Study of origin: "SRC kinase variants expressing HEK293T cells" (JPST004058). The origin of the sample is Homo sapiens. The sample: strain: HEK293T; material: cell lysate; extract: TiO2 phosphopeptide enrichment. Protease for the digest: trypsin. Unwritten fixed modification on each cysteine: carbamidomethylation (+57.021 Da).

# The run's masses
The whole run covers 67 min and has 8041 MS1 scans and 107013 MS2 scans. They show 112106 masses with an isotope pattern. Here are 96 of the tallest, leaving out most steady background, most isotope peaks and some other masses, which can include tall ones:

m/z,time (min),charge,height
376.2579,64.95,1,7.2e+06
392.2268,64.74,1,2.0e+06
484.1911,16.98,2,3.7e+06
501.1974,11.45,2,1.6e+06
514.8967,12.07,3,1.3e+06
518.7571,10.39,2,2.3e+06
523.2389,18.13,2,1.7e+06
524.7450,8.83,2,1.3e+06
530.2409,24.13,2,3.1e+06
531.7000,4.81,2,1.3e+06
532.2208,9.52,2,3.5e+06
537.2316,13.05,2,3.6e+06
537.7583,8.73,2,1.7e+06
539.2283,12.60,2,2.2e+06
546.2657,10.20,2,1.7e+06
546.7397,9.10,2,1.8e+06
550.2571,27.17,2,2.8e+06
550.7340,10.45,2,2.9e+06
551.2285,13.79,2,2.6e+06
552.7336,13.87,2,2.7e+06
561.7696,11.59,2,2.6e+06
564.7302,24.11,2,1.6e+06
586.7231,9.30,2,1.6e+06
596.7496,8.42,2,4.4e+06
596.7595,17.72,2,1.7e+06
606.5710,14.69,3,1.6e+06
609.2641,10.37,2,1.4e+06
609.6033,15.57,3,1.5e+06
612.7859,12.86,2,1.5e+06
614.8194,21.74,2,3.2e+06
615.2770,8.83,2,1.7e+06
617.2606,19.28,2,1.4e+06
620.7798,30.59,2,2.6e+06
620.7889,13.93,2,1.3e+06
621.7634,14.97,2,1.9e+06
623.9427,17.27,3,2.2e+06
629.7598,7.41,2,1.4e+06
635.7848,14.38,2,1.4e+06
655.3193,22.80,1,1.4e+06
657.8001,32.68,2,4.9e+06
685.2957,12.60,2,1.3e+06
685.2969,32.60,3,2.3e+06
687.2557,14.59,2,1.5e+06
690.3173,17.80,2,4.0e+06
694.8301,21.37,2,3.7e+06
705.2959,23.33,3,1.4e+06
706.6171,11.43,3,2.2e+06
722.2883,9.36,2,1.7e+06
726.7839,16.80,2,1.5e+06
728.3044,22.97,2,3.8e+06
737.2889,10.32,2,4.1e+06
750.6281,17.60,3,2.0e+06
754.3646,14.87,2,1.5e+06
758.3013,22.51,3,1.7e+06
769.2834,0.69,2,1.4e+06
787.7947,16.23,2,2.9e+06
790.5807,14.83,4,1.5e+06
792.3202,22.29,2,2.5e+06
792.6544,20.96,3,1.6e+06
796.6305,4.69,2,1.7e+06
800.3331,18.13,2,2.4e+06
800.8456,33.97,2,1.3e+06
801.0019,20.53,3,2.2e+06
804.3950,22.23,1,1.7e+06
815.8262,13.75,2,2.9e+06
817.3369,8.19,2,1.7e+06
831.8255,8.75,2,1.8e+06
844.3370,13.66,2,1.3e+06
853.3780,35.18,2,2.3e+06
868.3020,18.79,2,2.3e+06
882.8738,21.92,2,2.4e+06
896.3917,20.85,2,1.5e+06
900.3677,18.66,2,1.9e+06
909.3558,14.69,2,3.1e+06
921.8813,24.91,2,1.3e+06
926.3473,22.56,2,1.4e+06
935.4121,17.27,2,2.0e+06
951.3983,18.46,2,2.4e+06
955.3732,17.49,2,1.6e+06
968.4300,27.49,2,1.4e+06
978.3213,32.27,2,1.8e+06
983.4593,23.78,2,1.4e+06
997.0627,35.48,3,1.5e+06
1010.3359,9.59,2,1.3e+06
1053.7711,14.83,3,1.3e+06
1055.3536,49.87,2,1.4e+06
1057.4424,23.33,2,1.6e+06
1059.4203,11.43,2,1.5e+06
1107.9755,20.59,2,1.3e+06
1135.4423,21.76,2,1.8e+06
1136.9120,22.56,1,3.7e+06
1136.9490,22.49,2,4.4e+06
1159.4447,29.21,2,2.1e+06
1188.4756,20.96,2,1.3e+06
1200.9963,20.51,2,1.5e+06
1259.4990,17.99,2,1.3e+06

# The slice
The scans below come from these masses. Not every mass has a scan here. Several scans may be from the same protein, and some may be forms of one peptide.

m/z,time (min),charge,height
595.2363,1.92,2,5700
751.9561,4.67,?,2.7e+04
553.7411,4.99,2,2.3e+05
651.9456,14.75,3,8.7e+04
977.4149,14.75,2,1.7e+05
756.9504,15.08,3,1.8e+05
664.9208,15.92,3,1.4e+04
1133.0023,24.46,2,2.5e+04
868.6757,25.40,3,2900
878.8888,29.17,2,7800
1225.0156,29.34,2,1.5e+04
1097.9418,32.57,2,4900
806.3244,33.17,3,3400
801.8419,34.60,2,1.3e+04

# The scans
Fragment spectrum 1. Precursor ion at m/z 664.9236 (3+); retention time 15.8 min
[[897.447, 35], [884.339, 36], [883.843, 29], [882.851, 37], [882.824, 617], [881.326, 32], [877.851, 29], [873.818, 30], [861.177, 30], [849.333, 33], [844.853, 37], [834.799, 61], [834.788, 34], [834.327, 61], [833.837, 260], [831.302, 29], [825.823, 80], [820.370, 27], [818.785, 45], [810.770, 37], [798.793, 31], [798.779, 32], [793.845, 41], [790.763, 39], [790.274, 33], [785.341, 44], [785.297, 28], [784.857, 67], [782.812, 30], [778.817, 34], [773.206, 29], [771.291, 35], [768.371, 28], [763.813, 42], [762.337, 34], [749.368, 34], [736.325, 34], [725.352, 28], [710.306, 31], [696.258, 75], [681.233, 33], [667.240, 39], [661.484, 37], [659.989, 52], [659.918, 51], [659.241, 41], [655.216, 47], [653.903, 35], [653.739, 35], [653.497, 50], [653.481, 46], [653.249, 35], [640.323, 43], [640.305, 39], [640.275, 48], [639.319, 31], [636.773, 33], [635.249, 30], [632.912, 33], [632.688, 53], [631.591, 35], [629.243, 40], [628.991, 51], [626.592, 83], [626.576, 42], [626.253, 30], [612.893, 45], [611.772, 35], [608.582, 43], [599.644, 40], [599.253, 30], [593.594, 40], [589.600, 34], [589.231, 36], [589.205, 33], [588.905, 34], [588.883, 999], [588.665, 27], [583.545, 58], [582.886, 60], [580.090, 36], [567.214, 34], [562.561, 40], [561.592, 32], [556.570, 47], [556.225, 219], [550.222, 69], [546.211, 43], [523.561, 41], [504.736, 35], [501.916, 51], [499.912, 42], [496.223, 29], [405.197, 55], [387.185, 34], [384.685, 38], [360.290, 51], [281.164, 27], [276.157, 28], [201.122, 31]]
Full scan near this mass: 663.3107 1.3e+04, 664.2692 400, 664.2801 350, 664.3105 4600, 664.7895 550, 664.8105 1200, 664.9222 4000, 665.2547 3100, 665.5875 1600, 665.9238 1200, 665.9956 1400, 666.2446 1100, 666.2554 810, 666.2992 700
Peaks accounted for:
y14+++	588.883
y14++	882.824
y14-H3PO4++	833.837
y3	405.197
y15+++	626.576
precursor-NH3+++	659.241
y3-H2O	387.185
y12-NH3++	790.274
y12++	798.779
int(PAQRGE)	639.319
a2	201.122
y14-H2O++	873.818
y2	276.157
y13-H3PO4++	785.297
Matches:
1) DLPAQRGEES[+79.9663]S[+79.9663]EEEEK - 0.90
From: HIRA-interacting protein 3 (HIRIP3, Q9BW71)

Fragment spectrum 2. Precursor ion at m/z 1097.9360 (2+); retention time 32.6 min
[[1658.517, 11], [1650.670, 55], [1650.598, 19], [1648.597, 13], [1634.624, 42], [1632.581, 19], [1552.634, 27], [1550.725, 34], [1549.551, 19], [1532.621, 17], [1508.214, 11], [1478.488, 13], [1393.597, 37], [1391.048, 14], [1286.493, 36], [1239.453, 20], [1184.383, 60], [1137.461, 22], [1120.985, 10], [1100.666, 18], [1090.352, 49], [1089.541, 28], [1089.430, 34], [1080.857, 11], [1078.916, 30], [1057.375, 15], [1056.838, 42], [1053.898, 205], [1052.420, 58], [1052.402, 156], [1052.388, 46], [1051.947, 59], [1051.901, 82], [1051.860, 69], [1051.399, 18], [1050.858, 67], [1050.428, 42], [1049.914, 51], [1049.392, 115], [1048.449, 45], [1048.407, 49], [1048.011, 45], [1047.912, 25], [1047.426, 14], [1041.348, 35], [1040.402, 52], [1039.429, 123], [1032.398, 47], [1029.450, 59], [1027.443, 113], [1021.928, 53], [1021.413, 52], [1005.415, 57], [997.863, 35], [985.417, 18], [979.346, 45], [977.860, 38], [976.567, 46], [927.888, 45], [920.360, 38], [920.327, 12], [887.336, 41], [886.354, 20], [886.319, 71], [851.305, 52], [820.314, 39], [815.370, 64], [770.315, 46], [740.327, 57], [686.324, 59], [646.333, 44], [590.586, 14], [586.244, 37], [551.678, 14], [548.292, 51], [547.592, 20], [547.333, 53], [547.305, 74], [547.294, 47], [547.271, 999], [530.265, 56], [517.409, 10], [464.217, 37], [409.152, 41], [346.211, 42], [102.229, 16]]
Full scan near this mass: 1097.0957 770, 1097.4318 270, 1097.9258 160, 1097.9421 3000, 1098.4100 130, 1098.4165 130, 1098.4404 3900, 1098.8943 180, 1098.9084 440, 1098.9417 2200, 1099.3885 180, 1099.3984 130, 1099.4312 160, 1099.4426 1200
Peaks accounted for:
y5	547.271
y18++	1032.398
y6	646.333
b8	920.360
y13-H3PO4	1393.597
precursor-NH3++	1089.430
b13	1549.551
b12	1478.488
b14	1648.597
Matches:
1) MDIETNDTFS[+79.9663]DEAVPESSK - 0.85
From: Nibrin (NBN, O60934)

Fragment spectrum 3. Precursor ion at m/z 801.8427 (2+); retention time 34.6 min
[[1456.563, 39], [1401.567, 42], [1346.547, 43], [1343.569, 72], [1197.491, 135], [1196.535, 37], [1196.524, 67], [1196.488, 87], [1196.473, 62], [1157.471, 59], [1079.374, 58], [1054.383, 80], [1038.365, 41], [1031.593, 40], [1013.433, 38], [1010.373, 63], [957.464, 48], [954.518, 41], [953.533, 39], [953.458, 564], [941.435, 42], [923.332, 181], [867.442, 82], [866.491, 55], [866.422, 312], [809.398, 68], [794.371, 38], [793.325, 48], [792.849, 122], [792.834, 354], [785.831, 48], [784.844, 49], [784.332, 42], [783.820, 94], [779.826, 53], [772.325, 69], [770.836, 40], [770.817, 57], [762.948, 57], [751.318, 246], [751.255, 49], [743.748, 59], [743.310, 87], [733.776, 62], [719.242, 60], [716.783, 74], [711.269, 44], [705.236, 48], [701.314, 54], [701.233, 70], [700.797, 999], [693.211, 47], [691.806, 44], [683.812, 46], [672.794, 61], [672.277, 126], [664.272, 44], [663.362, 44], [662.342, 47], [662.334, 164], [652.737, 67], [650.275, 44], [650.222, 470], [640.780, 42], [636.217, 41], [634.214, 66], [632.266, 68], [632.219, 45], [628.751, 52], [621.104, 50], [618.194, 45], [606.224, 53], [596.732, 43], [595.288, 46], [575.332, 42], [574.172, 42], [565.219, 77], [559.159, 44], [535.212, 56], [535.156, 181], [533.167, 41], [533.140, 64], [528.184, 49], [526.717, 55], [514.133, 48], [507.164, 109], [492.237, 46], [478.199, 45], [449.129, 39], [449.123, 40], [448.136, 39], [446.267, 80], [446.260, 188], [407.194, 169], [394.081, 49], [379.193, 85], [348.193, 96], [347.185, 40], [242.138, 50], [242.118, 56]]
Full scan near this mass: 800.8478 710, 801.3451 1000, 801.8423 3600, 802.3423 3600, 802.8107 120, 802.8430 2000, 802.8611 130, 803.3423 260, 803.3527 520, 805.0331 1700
Peaks accounted for:
y12++	700.797
y9	953.458
b5	650.222
precursor-H2O++	792.834
y8	866.422
y13++	751.318
y4	446.260
b8-H2O	923.332
int(GFY[+79.9663]S)	535.156
b4	407.194
y6	662.334
y11++	672.277
y10	1196.488
y11	1343.569
y7	809.398
b9-H2O	1010.373
b6-H2O	719.242
b3-H2O	242.118
precursor-NH3++	793.325
b5-H2O	632.219
b13	1456.563
Matches:
1) TTGFY[+79.9663]SGFSEVAEK - 0.99
From: AT-rich interactive domain-containing protein 4B (ARID4B, Q4LE39)

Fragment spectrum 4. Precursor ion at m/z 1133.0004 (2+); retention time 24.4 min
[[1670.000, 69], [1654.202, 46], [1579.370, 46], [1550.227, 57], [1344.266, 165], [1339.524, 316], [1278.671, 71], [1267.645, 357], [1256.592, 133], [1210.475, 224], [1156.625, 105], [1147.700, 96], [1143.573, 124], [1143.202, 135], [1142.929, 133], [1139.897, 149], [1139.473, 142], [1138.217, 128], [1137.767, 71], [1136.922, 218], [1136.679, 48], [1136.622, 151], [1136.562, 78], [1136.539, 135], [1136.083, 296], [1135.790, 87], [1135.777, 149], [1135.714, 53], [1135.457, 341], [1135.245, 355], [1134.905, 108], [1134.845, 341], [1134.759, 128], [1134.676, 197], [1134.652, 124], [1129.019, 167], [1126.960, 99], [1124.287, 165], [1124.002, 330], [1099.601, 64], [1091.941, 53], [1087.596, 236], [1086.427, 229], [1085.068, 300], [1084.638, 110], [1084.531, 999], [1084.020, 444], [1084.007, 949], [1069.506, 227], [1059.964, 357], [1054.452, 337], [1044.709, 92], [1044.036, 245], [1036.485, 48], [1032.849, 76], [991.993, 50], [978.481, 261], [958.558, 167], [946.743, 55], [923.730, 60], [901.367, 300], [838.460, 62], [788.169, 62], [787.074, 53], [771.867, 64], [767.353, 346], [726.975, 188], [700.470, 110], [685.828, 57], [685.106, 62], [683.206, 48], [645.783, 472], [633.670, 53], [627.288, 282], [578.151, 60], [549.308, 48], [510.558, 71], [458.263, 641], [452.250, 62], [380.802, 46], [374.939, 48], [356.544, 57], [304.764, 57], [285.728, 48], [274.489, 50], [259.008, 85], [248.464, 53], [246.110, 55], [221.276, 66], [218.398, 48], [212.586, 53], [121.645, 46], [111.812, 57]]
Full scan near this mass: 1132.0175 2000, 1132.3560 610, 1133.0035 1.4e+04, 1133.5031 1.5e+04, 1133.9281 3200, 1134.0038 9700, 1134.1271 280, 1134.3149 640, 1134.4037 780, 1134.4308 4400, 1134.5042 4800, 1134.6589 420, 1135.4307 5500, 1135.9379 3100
Peaks accounted for:
precursor-H3PO4++	1084.007
b17++	1059.964
precursor-H2O++	1124.002
y9	1087.596
y8	958.558
y6	700.470
y10-H3PO4	1156.625
Matches:
1) S[+79.9663]LKESEQES[+79.9663]EEEILAQKK - 0.50
2) S[+79.9663]LKES[+79.9663]EQESEEEILAQKK - 0.20
3) SLKES[+79.9663]EQES[+79.9663]EEEILAQKK - 0.20
From: HIRA-interacting protein 3 (HIRIP3, Q9BW71)

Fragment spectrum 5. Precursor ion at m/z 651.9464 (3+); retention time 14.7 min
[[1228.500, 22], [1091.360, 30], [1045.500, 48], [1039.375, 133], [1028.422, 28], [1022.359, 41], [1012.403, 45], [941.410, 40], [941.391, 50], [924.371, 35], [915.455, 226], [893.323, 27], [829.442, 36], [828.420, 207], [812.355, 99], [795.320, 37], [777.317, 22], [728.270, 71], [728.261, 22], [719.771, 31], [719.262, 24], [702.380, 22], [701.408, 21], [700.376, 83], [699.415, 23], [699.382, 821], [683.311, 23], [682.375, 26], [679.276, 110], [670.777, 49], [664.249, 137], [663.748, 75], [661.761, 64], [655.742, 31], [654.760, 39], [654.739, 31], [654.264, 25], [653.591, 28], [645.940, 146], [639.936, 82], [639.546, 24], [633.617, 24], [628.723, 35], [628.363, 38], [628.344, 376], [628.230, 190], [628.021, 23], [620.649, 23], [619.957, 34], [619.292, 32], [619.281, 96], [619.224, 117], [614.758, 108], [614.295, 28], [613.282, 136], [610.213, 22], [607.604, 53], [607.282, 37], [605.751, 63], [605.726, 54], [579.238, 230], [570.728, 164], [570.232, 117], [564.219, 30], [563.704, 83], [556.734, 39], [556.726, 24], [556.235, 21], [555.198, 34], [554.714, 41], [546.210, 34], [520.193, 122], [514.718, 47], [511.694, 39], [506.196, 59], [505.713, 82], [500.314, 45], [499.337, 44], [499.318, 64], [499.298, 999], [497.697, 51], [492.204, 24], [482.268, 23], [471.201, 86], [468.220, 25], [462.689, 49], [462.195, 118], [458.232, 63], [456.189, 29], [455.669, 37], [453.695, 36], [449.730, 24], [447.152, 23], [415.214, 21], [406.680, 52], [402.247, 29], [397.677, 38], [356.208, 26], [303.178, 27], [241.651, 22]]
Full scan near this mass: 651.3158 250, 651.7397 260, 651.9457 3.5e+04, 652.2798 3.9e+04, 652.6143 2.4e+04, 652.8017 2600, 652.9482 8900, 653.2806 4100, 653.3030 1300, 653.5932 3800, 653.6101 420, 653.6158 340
Peaks accounted for:
y4	499.298
y6	699.382
y5	628.344
b10-H3PO4++	579.238
y8	915.455
y7	828.420
b10++	628.230
precursor-H2O+++	645.940
b8	1039.375
b8++	520.193
b10-H2O++	619.224
b12-H3PO4++	679.276
b11-H3PO4++	614.758
b7-H3PO4	812.355
precursor-H3PO4+++	619.281
b8-H3PO4++	471.201
b9++	563.704
b11++	663.748
b12++	728.270
y11-H2O++	661.761
y8++	458.232
b7-H3PO4++	406.680
b8-H3PO4	941.391
y11++	670.777
b9-H3PO4++	514.718
b8-NH3	1022.359
b7++	455.669
b9-NH3++	555.198
b11-H2O++	654.739
y3	402.247
b5	614.295
b9-H3PO4	1028.422
y2	303.178
b3	356.208
b4-NH3	468.220
b12-H2O++	719.262
y4-NH3	482.268
b7-NH3++	447.152
b6-H3PO4	683.311
b11-H3PO4	1228.500
Matches:
1) QAREES[+79.9663]EESEAEPVQR - 0.99
From: HIRA-interacting protein 3 (HIRIP3, Q9BW71)

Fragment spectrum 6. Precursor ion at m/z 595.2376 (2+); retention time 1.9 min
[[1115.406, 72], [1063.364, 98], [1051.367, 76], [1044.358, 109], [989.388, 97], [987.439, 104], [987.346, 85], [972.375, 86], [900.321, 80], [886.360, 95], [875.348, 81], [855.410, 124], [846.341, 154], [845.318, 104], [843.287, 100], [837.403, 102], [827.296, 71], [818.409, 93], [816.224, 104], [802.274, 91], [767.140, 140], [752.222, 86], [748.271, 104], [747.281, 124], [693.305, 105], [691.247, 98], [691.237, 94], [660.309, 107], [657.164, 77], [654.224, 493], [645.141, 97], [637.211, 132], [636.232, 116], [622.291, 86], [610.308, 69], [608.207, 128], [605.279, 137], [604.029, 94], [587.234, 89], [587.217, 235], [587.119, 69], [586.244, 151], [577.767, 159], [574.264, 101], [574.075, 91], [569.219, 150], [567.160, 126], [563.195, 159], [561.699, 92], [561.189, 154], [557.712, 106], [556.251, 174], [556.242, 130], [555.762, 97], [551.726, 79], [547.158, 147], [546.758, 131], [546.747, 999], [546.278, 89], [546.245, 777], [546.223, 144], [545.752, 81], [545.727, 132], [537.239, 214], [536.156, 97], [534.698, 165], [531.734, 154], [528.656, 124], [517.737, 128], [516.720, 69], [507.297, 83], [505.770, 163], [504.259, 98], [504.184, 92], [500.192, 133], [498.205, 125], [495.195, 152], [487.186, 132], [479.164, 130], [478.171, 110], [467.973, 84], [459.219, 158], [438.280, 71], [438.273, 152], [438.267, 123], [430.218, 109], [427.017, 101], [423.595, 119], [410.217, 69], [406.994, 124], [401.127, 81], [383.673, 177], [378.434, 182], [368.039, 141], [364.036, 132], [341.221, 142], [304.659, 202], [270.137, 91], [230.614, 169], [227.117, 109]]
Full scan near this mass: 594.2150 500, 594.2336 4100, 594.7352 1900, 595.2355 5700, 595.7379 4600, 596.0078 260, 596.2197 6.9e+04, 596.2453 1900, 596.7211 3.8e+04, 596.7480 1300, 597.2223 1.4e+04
Peaks accounted for: no ion series assigned
Matches: none found

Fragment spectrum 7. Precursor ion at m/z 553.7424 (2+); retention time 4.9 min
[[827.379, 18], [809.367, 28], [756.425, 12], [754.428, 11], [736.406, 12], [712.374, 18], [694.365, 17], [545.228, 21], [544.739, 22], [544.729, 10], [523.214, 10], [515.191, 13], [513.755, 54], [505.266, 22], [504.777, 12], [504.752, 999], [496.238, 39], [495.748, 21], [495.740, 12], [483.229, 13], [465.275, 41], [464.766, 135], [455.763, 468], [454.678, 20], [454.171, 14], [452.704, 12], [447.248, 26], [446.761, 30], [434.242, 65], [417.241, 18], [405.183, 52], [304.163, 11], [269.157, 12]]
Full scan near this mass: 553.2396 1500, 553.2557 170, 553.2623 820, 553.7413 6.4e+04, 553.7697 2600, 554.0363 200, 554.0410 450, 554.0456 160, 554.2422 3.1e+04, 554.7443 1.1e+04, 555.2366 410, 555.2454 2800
Peaks accounted for:
precursor-H3PO4++	504.752
y6-H3PO4++	405.183
y6-H3PO4	809.367
precursor-H2O++	544.739
precursor-NH3++	545.228
y3	417.241
y6++	454.171
b3-H3PO4	269.157
y2	304.163
Matches:
1) AKS[+79.9663]RS[+79.9663]LER - 0.99
From: Serine/threonine-protein kinase PRP4 homolog (PRP4K, Q13523)

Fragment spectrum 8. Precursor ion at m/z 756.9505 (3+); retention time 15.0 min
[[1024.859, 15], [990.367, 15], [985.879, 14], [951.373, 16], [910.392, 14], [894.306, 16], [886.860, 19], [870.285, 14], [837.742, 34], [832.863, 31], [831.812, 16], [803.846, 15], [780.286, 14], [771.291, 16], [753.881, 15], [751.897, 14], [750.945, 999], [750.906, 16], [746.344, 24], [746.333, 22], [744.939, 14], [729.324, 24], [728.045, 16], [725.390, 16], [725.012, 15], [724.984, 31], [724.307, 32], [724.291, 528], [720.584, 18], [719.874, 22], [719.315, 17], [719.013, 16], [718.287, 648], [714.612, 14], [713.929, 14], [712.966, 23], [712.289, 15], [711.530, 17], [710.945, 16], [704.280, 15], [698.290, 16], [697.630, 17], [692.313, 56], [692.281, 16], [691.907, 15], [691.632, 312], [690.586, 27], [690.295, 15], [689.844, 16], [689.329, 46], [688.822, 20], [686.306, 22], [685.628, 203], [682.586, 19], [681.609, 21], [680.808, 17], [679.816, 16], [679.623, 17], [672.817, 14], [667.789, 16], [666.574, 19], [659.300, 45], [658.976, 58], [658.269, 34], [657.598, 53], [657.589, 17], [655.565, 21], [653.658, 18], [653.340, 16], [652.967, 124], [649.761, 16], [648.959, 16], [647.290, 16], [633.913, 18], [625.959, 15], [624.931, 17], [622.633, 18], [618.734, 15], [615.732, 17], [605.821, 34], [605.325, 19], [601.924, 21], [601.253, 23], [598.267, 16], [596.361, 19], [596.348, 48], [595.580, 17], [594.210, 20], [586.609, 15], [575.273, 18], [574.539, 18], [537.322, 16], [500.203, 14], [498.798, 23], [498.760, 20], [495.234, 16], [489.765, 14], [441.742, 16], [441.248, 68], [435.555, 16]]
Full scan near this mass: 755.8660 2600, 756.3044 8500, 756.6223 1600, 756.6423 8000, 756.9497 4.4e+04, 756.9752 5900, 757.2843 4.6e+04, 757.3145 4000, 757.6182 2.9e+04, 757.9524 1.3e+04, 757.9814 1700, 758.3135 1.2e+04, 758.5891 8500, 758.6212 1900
Peaks accounted for:
precursor-H2O+++	750.945
precursor-H3PO4+++	724.291
y7++	441.248
y5	596.348
y12++	746.333
y8++	498.760
y11++	688.822
y16+++	666.574
y10++	605.325
y6	725.390
y11-H2O++	679.816
y13++	803.846
y17-H3PO4++	985.879
y18+++	713.929
Matches:
1) EAAS[+79.9663]S[+79.9663]GDDS[+79.9663]GRDREPPVQR - 0.60
From: HIRA-interacting protein 3 (HIRIP3, Q9BW71), if the peptide is right

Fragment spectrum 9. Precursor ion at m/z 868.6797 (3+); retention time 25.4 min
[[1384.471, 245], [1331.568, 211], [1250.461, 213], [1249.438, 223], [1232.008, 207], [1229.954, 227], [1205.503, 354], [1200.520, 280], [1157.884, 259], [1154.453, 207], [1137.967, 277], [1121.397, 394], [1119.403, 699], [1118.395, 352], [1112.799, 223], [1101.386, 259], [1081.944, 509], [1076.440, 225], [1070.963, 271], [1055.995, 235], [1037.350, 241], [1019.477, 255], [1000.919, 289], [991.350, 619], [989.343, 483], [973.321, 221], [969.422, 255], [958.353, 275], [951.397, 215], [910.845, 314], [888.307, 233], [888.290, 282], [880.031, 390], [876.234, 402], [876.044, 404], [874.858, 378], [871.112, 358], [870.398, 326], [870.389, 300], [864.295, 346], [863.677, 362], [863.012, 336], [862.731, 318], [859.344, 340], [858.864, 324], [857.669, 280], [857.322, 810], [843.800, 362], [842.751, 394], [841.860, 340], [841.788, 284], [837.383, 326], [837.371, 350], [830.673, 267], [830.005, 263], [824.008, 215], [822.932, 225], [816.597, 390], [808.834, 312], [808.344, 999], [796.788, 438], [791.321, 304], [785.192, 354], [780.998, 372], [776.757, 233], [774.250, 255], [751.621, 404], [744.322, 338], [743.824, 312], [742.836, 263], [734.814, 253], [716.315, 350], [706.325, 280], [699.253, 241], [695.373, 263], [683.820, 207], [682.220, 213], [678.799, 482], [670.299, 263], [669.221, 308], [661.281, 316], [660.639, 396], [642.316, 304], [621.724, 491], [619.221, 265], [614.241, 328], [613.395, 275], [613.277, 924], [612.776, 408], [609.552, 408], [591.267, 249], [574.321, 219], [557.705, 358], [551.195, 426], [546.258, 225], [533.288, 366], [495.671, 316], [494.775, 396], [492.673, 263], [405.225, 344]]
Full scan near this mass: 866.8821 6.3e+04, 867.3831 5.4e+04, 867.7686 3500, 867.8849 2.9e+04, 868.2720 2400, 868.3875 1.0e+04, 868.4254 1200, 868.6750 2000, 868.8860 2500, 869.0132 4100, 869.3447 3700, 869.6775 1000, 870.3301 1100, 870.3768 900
Peaks accounted for:
b14++	808.344
y17-NH3++	991.350
y8	989.343
y9-NH3++	551.195
b11++	612.776
y9	1118.395
b13++ iso1	744.322
precursor-NH3+++	863.012
b15++	858.864
b13++	743.824
b18-H3PO4++	1000.919
y7	888.290
y6	774.250
b13-H2O++	734.814
y12-H3PO4++	699.253
y13++	776.757
y21-NH3++	1229.954
b10-H2O++	546.258
y10	1249.438
y11-NH3++	682.220
Matches:
1) QQHVISTEEGDMMETNS[+79.9663]TDDEK - 0.60
2) QQHVISTEEGDMMETNST[+79.9663]DDEK - 0.30
From: Histone deacetylase complex subunit SAP130 (SAP130, Q9H0E3)

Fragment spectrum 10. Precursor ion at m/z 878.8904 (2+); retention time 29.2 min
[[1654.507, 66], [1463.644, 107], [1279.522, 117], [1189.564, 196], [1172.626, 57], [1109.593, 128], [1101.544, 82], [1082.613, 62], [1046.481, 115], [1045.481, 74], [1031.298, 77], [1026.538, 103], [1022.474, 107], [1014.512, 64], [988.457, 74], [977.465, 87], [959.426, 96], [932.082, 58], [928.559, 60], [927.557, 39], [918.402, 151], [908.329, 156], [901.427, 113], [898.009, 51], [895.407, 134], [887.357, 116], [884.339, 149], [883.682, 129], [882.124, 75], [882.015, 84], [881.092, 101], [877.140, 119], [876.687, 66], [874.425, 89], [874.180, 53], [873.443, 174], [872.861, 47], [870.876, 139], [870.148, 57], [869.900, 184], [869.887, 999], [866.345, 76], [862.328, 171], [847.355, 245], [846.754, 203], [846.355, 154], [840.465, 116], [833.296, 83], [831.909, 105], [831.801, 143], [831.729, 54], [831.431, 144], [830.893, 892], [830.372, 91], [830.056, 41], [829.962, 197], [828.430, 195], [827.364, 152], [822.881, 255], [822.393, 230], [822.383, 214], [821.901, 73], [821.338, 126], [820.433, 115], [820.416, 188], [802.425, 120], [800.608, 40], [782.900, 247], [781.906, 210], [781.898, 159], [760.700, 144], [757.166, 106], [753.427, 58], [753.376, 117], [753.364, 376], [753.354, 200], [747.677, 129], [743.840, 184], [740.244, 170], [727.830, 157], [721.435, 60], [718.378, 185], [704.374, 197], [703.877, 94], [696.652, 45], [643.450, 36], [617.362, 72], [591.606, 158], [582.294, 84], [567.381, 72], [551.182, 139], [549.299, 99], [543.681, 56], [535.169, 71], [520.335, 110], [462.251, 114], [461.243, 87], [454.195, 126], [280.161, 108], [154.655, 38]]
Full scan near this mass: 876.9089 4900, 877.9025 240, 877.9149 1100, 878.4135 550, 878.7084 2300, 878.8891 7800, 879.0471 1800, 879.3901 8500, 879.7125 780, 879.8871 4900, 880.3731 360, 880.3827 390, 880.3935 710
Peaks accounted for:
precursor-H2O++	869.887
y8	873.443
b7	884.339
b4-H2O	551.182
b10-NH3	1279.522
y5	461.243
y10	1101.544
b7-H2O	866.345
y9	988.457
Matches:
1) EPVY[+79.9663]SLDFQHGTAGR - 0.85
From: Chromatin assembly factor 1 subunit B (CHAF1B, Q13112)

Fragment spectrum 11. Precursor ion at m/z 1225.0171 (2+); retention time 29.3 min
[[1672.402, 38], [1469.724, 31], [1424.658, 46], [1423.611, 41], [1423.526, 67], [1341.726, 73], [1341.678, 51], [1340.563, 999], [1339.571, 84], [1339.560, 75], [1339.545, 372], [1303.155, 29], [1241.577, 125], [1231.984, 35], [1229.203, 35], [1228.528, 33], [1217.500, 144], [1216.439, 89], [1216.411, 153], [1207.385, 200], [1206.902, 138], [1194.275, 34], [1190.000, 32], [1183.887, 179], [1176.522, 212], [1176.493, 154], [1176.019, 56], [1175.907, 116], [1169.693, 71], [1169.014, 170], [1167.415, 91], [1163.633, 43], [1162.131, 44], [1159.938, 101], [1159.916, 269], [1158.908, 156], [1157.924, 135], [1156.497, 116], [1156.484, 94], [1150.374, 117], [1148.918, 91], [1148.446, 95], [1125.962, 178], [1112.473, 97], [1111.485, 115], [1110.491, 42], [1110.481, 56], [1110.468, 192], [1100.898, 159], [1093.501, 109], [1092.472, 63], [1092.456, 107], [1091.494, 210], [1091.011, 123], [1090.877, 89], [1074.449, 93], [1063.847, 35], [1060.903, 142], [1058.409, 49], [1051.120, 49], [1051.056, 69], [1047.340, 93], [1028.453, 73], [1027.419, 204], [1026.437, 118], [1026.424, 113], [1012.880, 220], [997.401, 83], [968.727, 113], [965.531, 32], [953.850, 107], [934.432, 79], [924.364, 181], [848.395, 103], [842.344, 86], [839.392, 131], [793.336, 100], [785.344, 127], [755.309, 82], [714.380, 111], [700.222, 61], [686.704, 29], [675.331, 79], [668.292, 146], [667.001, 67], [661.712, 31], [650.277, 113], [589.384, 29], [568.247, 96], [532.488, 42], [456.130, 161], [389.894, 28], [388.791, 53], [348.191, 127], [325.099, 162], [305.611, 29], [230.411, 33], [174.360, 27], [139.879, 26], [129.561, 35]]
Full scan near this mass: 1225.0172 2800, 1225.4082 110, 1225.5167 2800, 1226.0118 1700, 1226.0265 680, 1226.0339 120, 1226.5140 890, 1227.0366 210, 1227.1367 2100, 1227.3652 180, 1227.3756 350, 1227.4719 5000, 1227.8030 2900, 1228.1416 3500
Peaks accounted for:
b8	924.364
b3	348.191
y12-H3PO4	1241.577
y9	1026.424
b7	793.336
y7	842.344
y6	755.309
y12	1339.560
b10-H2O	1092.472
b10	1110.481
precursor-H3PO4++	1176.019
b13	1423.611
Matches:
1) YLAEDSNMSVPSEPSSPQSS[+79.9663]TR - 0.45
2) YLAEDSNMSVPSEPSSPQS[+79.9663]STR - 0.20
3) YLAEDSNMSVPSEPSSPQSST[+79.9663]R - 0.15
4) YLAEDSNMSVPSEPSS[+79.9663]PQSSTR - 0.10
From: Serine/threonine-protein kinase PRP4 homolog (PRP4K, Q13523)

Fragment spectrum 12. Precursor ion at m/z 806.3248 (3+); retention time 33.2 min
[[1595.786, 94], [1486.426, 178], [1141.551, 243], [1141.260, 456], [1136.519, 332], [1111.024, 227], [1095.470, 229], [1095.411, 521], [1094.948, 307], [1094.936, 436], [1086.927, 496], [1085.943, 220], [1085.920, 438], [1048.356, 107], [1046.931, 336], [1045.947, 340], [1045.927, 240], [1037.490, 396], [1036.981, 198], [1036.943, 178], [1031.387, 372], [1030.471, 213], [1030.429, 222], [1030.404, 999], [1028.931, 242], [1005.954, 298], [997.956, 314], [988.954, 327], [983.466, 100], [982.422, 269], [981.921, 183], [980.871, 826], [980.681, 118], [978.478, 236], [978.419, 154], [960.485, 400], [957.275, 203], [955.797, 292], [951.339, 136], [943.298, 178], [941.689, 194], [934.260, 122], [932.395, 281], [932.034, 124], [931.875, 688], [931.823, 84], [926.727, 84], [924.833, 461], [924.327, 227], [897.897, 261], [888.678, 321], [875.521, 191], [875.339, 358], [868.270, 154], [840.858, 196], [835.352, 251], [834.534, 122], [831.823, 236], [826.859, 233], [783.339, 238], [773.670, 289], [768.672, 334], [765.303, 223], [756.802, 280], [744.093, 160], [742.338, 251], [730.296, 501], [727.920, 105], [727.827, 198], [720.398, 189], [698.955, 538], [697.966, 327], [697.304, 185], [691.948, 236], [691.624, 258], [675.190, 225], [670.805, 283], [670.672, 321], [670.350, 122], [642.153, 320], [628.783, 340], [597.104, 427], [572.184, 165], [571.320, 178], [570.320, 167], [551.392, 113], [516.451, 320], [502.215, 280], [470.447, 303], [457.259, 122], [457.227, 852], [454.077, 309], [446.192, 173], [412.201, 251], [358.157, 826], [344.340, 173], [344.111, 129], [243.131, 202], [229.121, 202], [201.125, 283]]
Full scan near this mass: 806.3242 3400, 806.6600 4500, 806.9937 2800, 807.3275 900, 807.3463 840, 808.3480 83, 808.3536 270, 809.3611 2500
Peaks accounted for:
y16++	1030.404
b4	457.227
b3	358.157
y15++	980.871
y15-H3PO4++	931.875
b18-H3PO4++	1086.927
y14++ iso1	924.833
y17-H2O++	1085.920
y17++	1094.936
y14-H3PO4++	875.339
y17-H3PO4++	1045.947
precursor-H3PO4+++	773.670
a2	201.125
y13-H3PO4++	831.823
y14++	924.327
b2	229.121
b5	570.320
Matches:
1) DIEVLSEDTDY[+79.9663]EEDEVT[+79.9663]KK - 0.80
From: AT-rich interactive domain-containing protein 4B (ARID4B, Q4LE39), if the peptide is right

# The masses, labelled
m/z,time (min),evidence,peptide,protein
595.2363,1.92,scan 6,unknown,-
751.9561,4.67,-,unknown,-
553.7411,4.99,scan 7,AKS[+79.9663]RS[+79.9663]LER,PRP4K
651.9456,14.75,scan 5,QAREES[+79.9663]EESEAEPVQR,HIRIP3
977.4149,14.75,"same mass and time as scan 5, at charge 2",QAREES[+79.9663]EESEAEPVQR,HIRIP3
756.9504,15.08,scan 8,EAAS[+79.9663]S[+79.9663]GDDS[+79.9663]GRDREPPVQR (uncertain),"HIRIP3, if the peptide is right"
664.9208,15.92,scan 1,DLPAQRGEES[+79.9663]S[+79.9663]EEEEK,HIRIP3
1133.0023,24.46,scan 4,S[+79.9663]LKESEQES[+79.9663]EEEILAQKK (site uncertain),HIRIP3
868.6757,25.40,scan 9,QQHVISTEEGDMMETNS[+79.9663]TDDEK (site uncertain),SAP130
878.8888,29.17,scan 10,EPVY[+79.9663]SLDFQHGTAGR,CHAF1B
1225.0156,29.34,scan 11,YLAEDSNMSVPSEPSSPQSS[+79.9663]TR (site uncertain),PRP4K
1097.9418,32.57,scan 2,MDIETNDTFS[+79.9663]DEAVPESSK,NBN
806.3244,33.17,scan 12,DIEVLSEDTDY[+79.9663]EEDEVT[+79.9663]KK (uncertain),"ARID4B, if the peptide is right"
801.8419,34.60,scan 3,TTGFY[+79.9663]SGFSEVAEK,ARID4B

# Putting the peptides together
- Scans 1, 4 and 5: 3 peptides of HIRA-interacting protein 3 (HIRIP3, Q9BW71). These scans cover residues 150-165, 191-206 and 219-236 of its 556 residues. Scan 8 may belong here too.
- Scans 7 and 11: 2 peptides of Serine/threonine-protein kinase PRP4 homolog (PRP4K, Q13523). These scans cover residues 392-399 and 554-575 of its 1007 residues.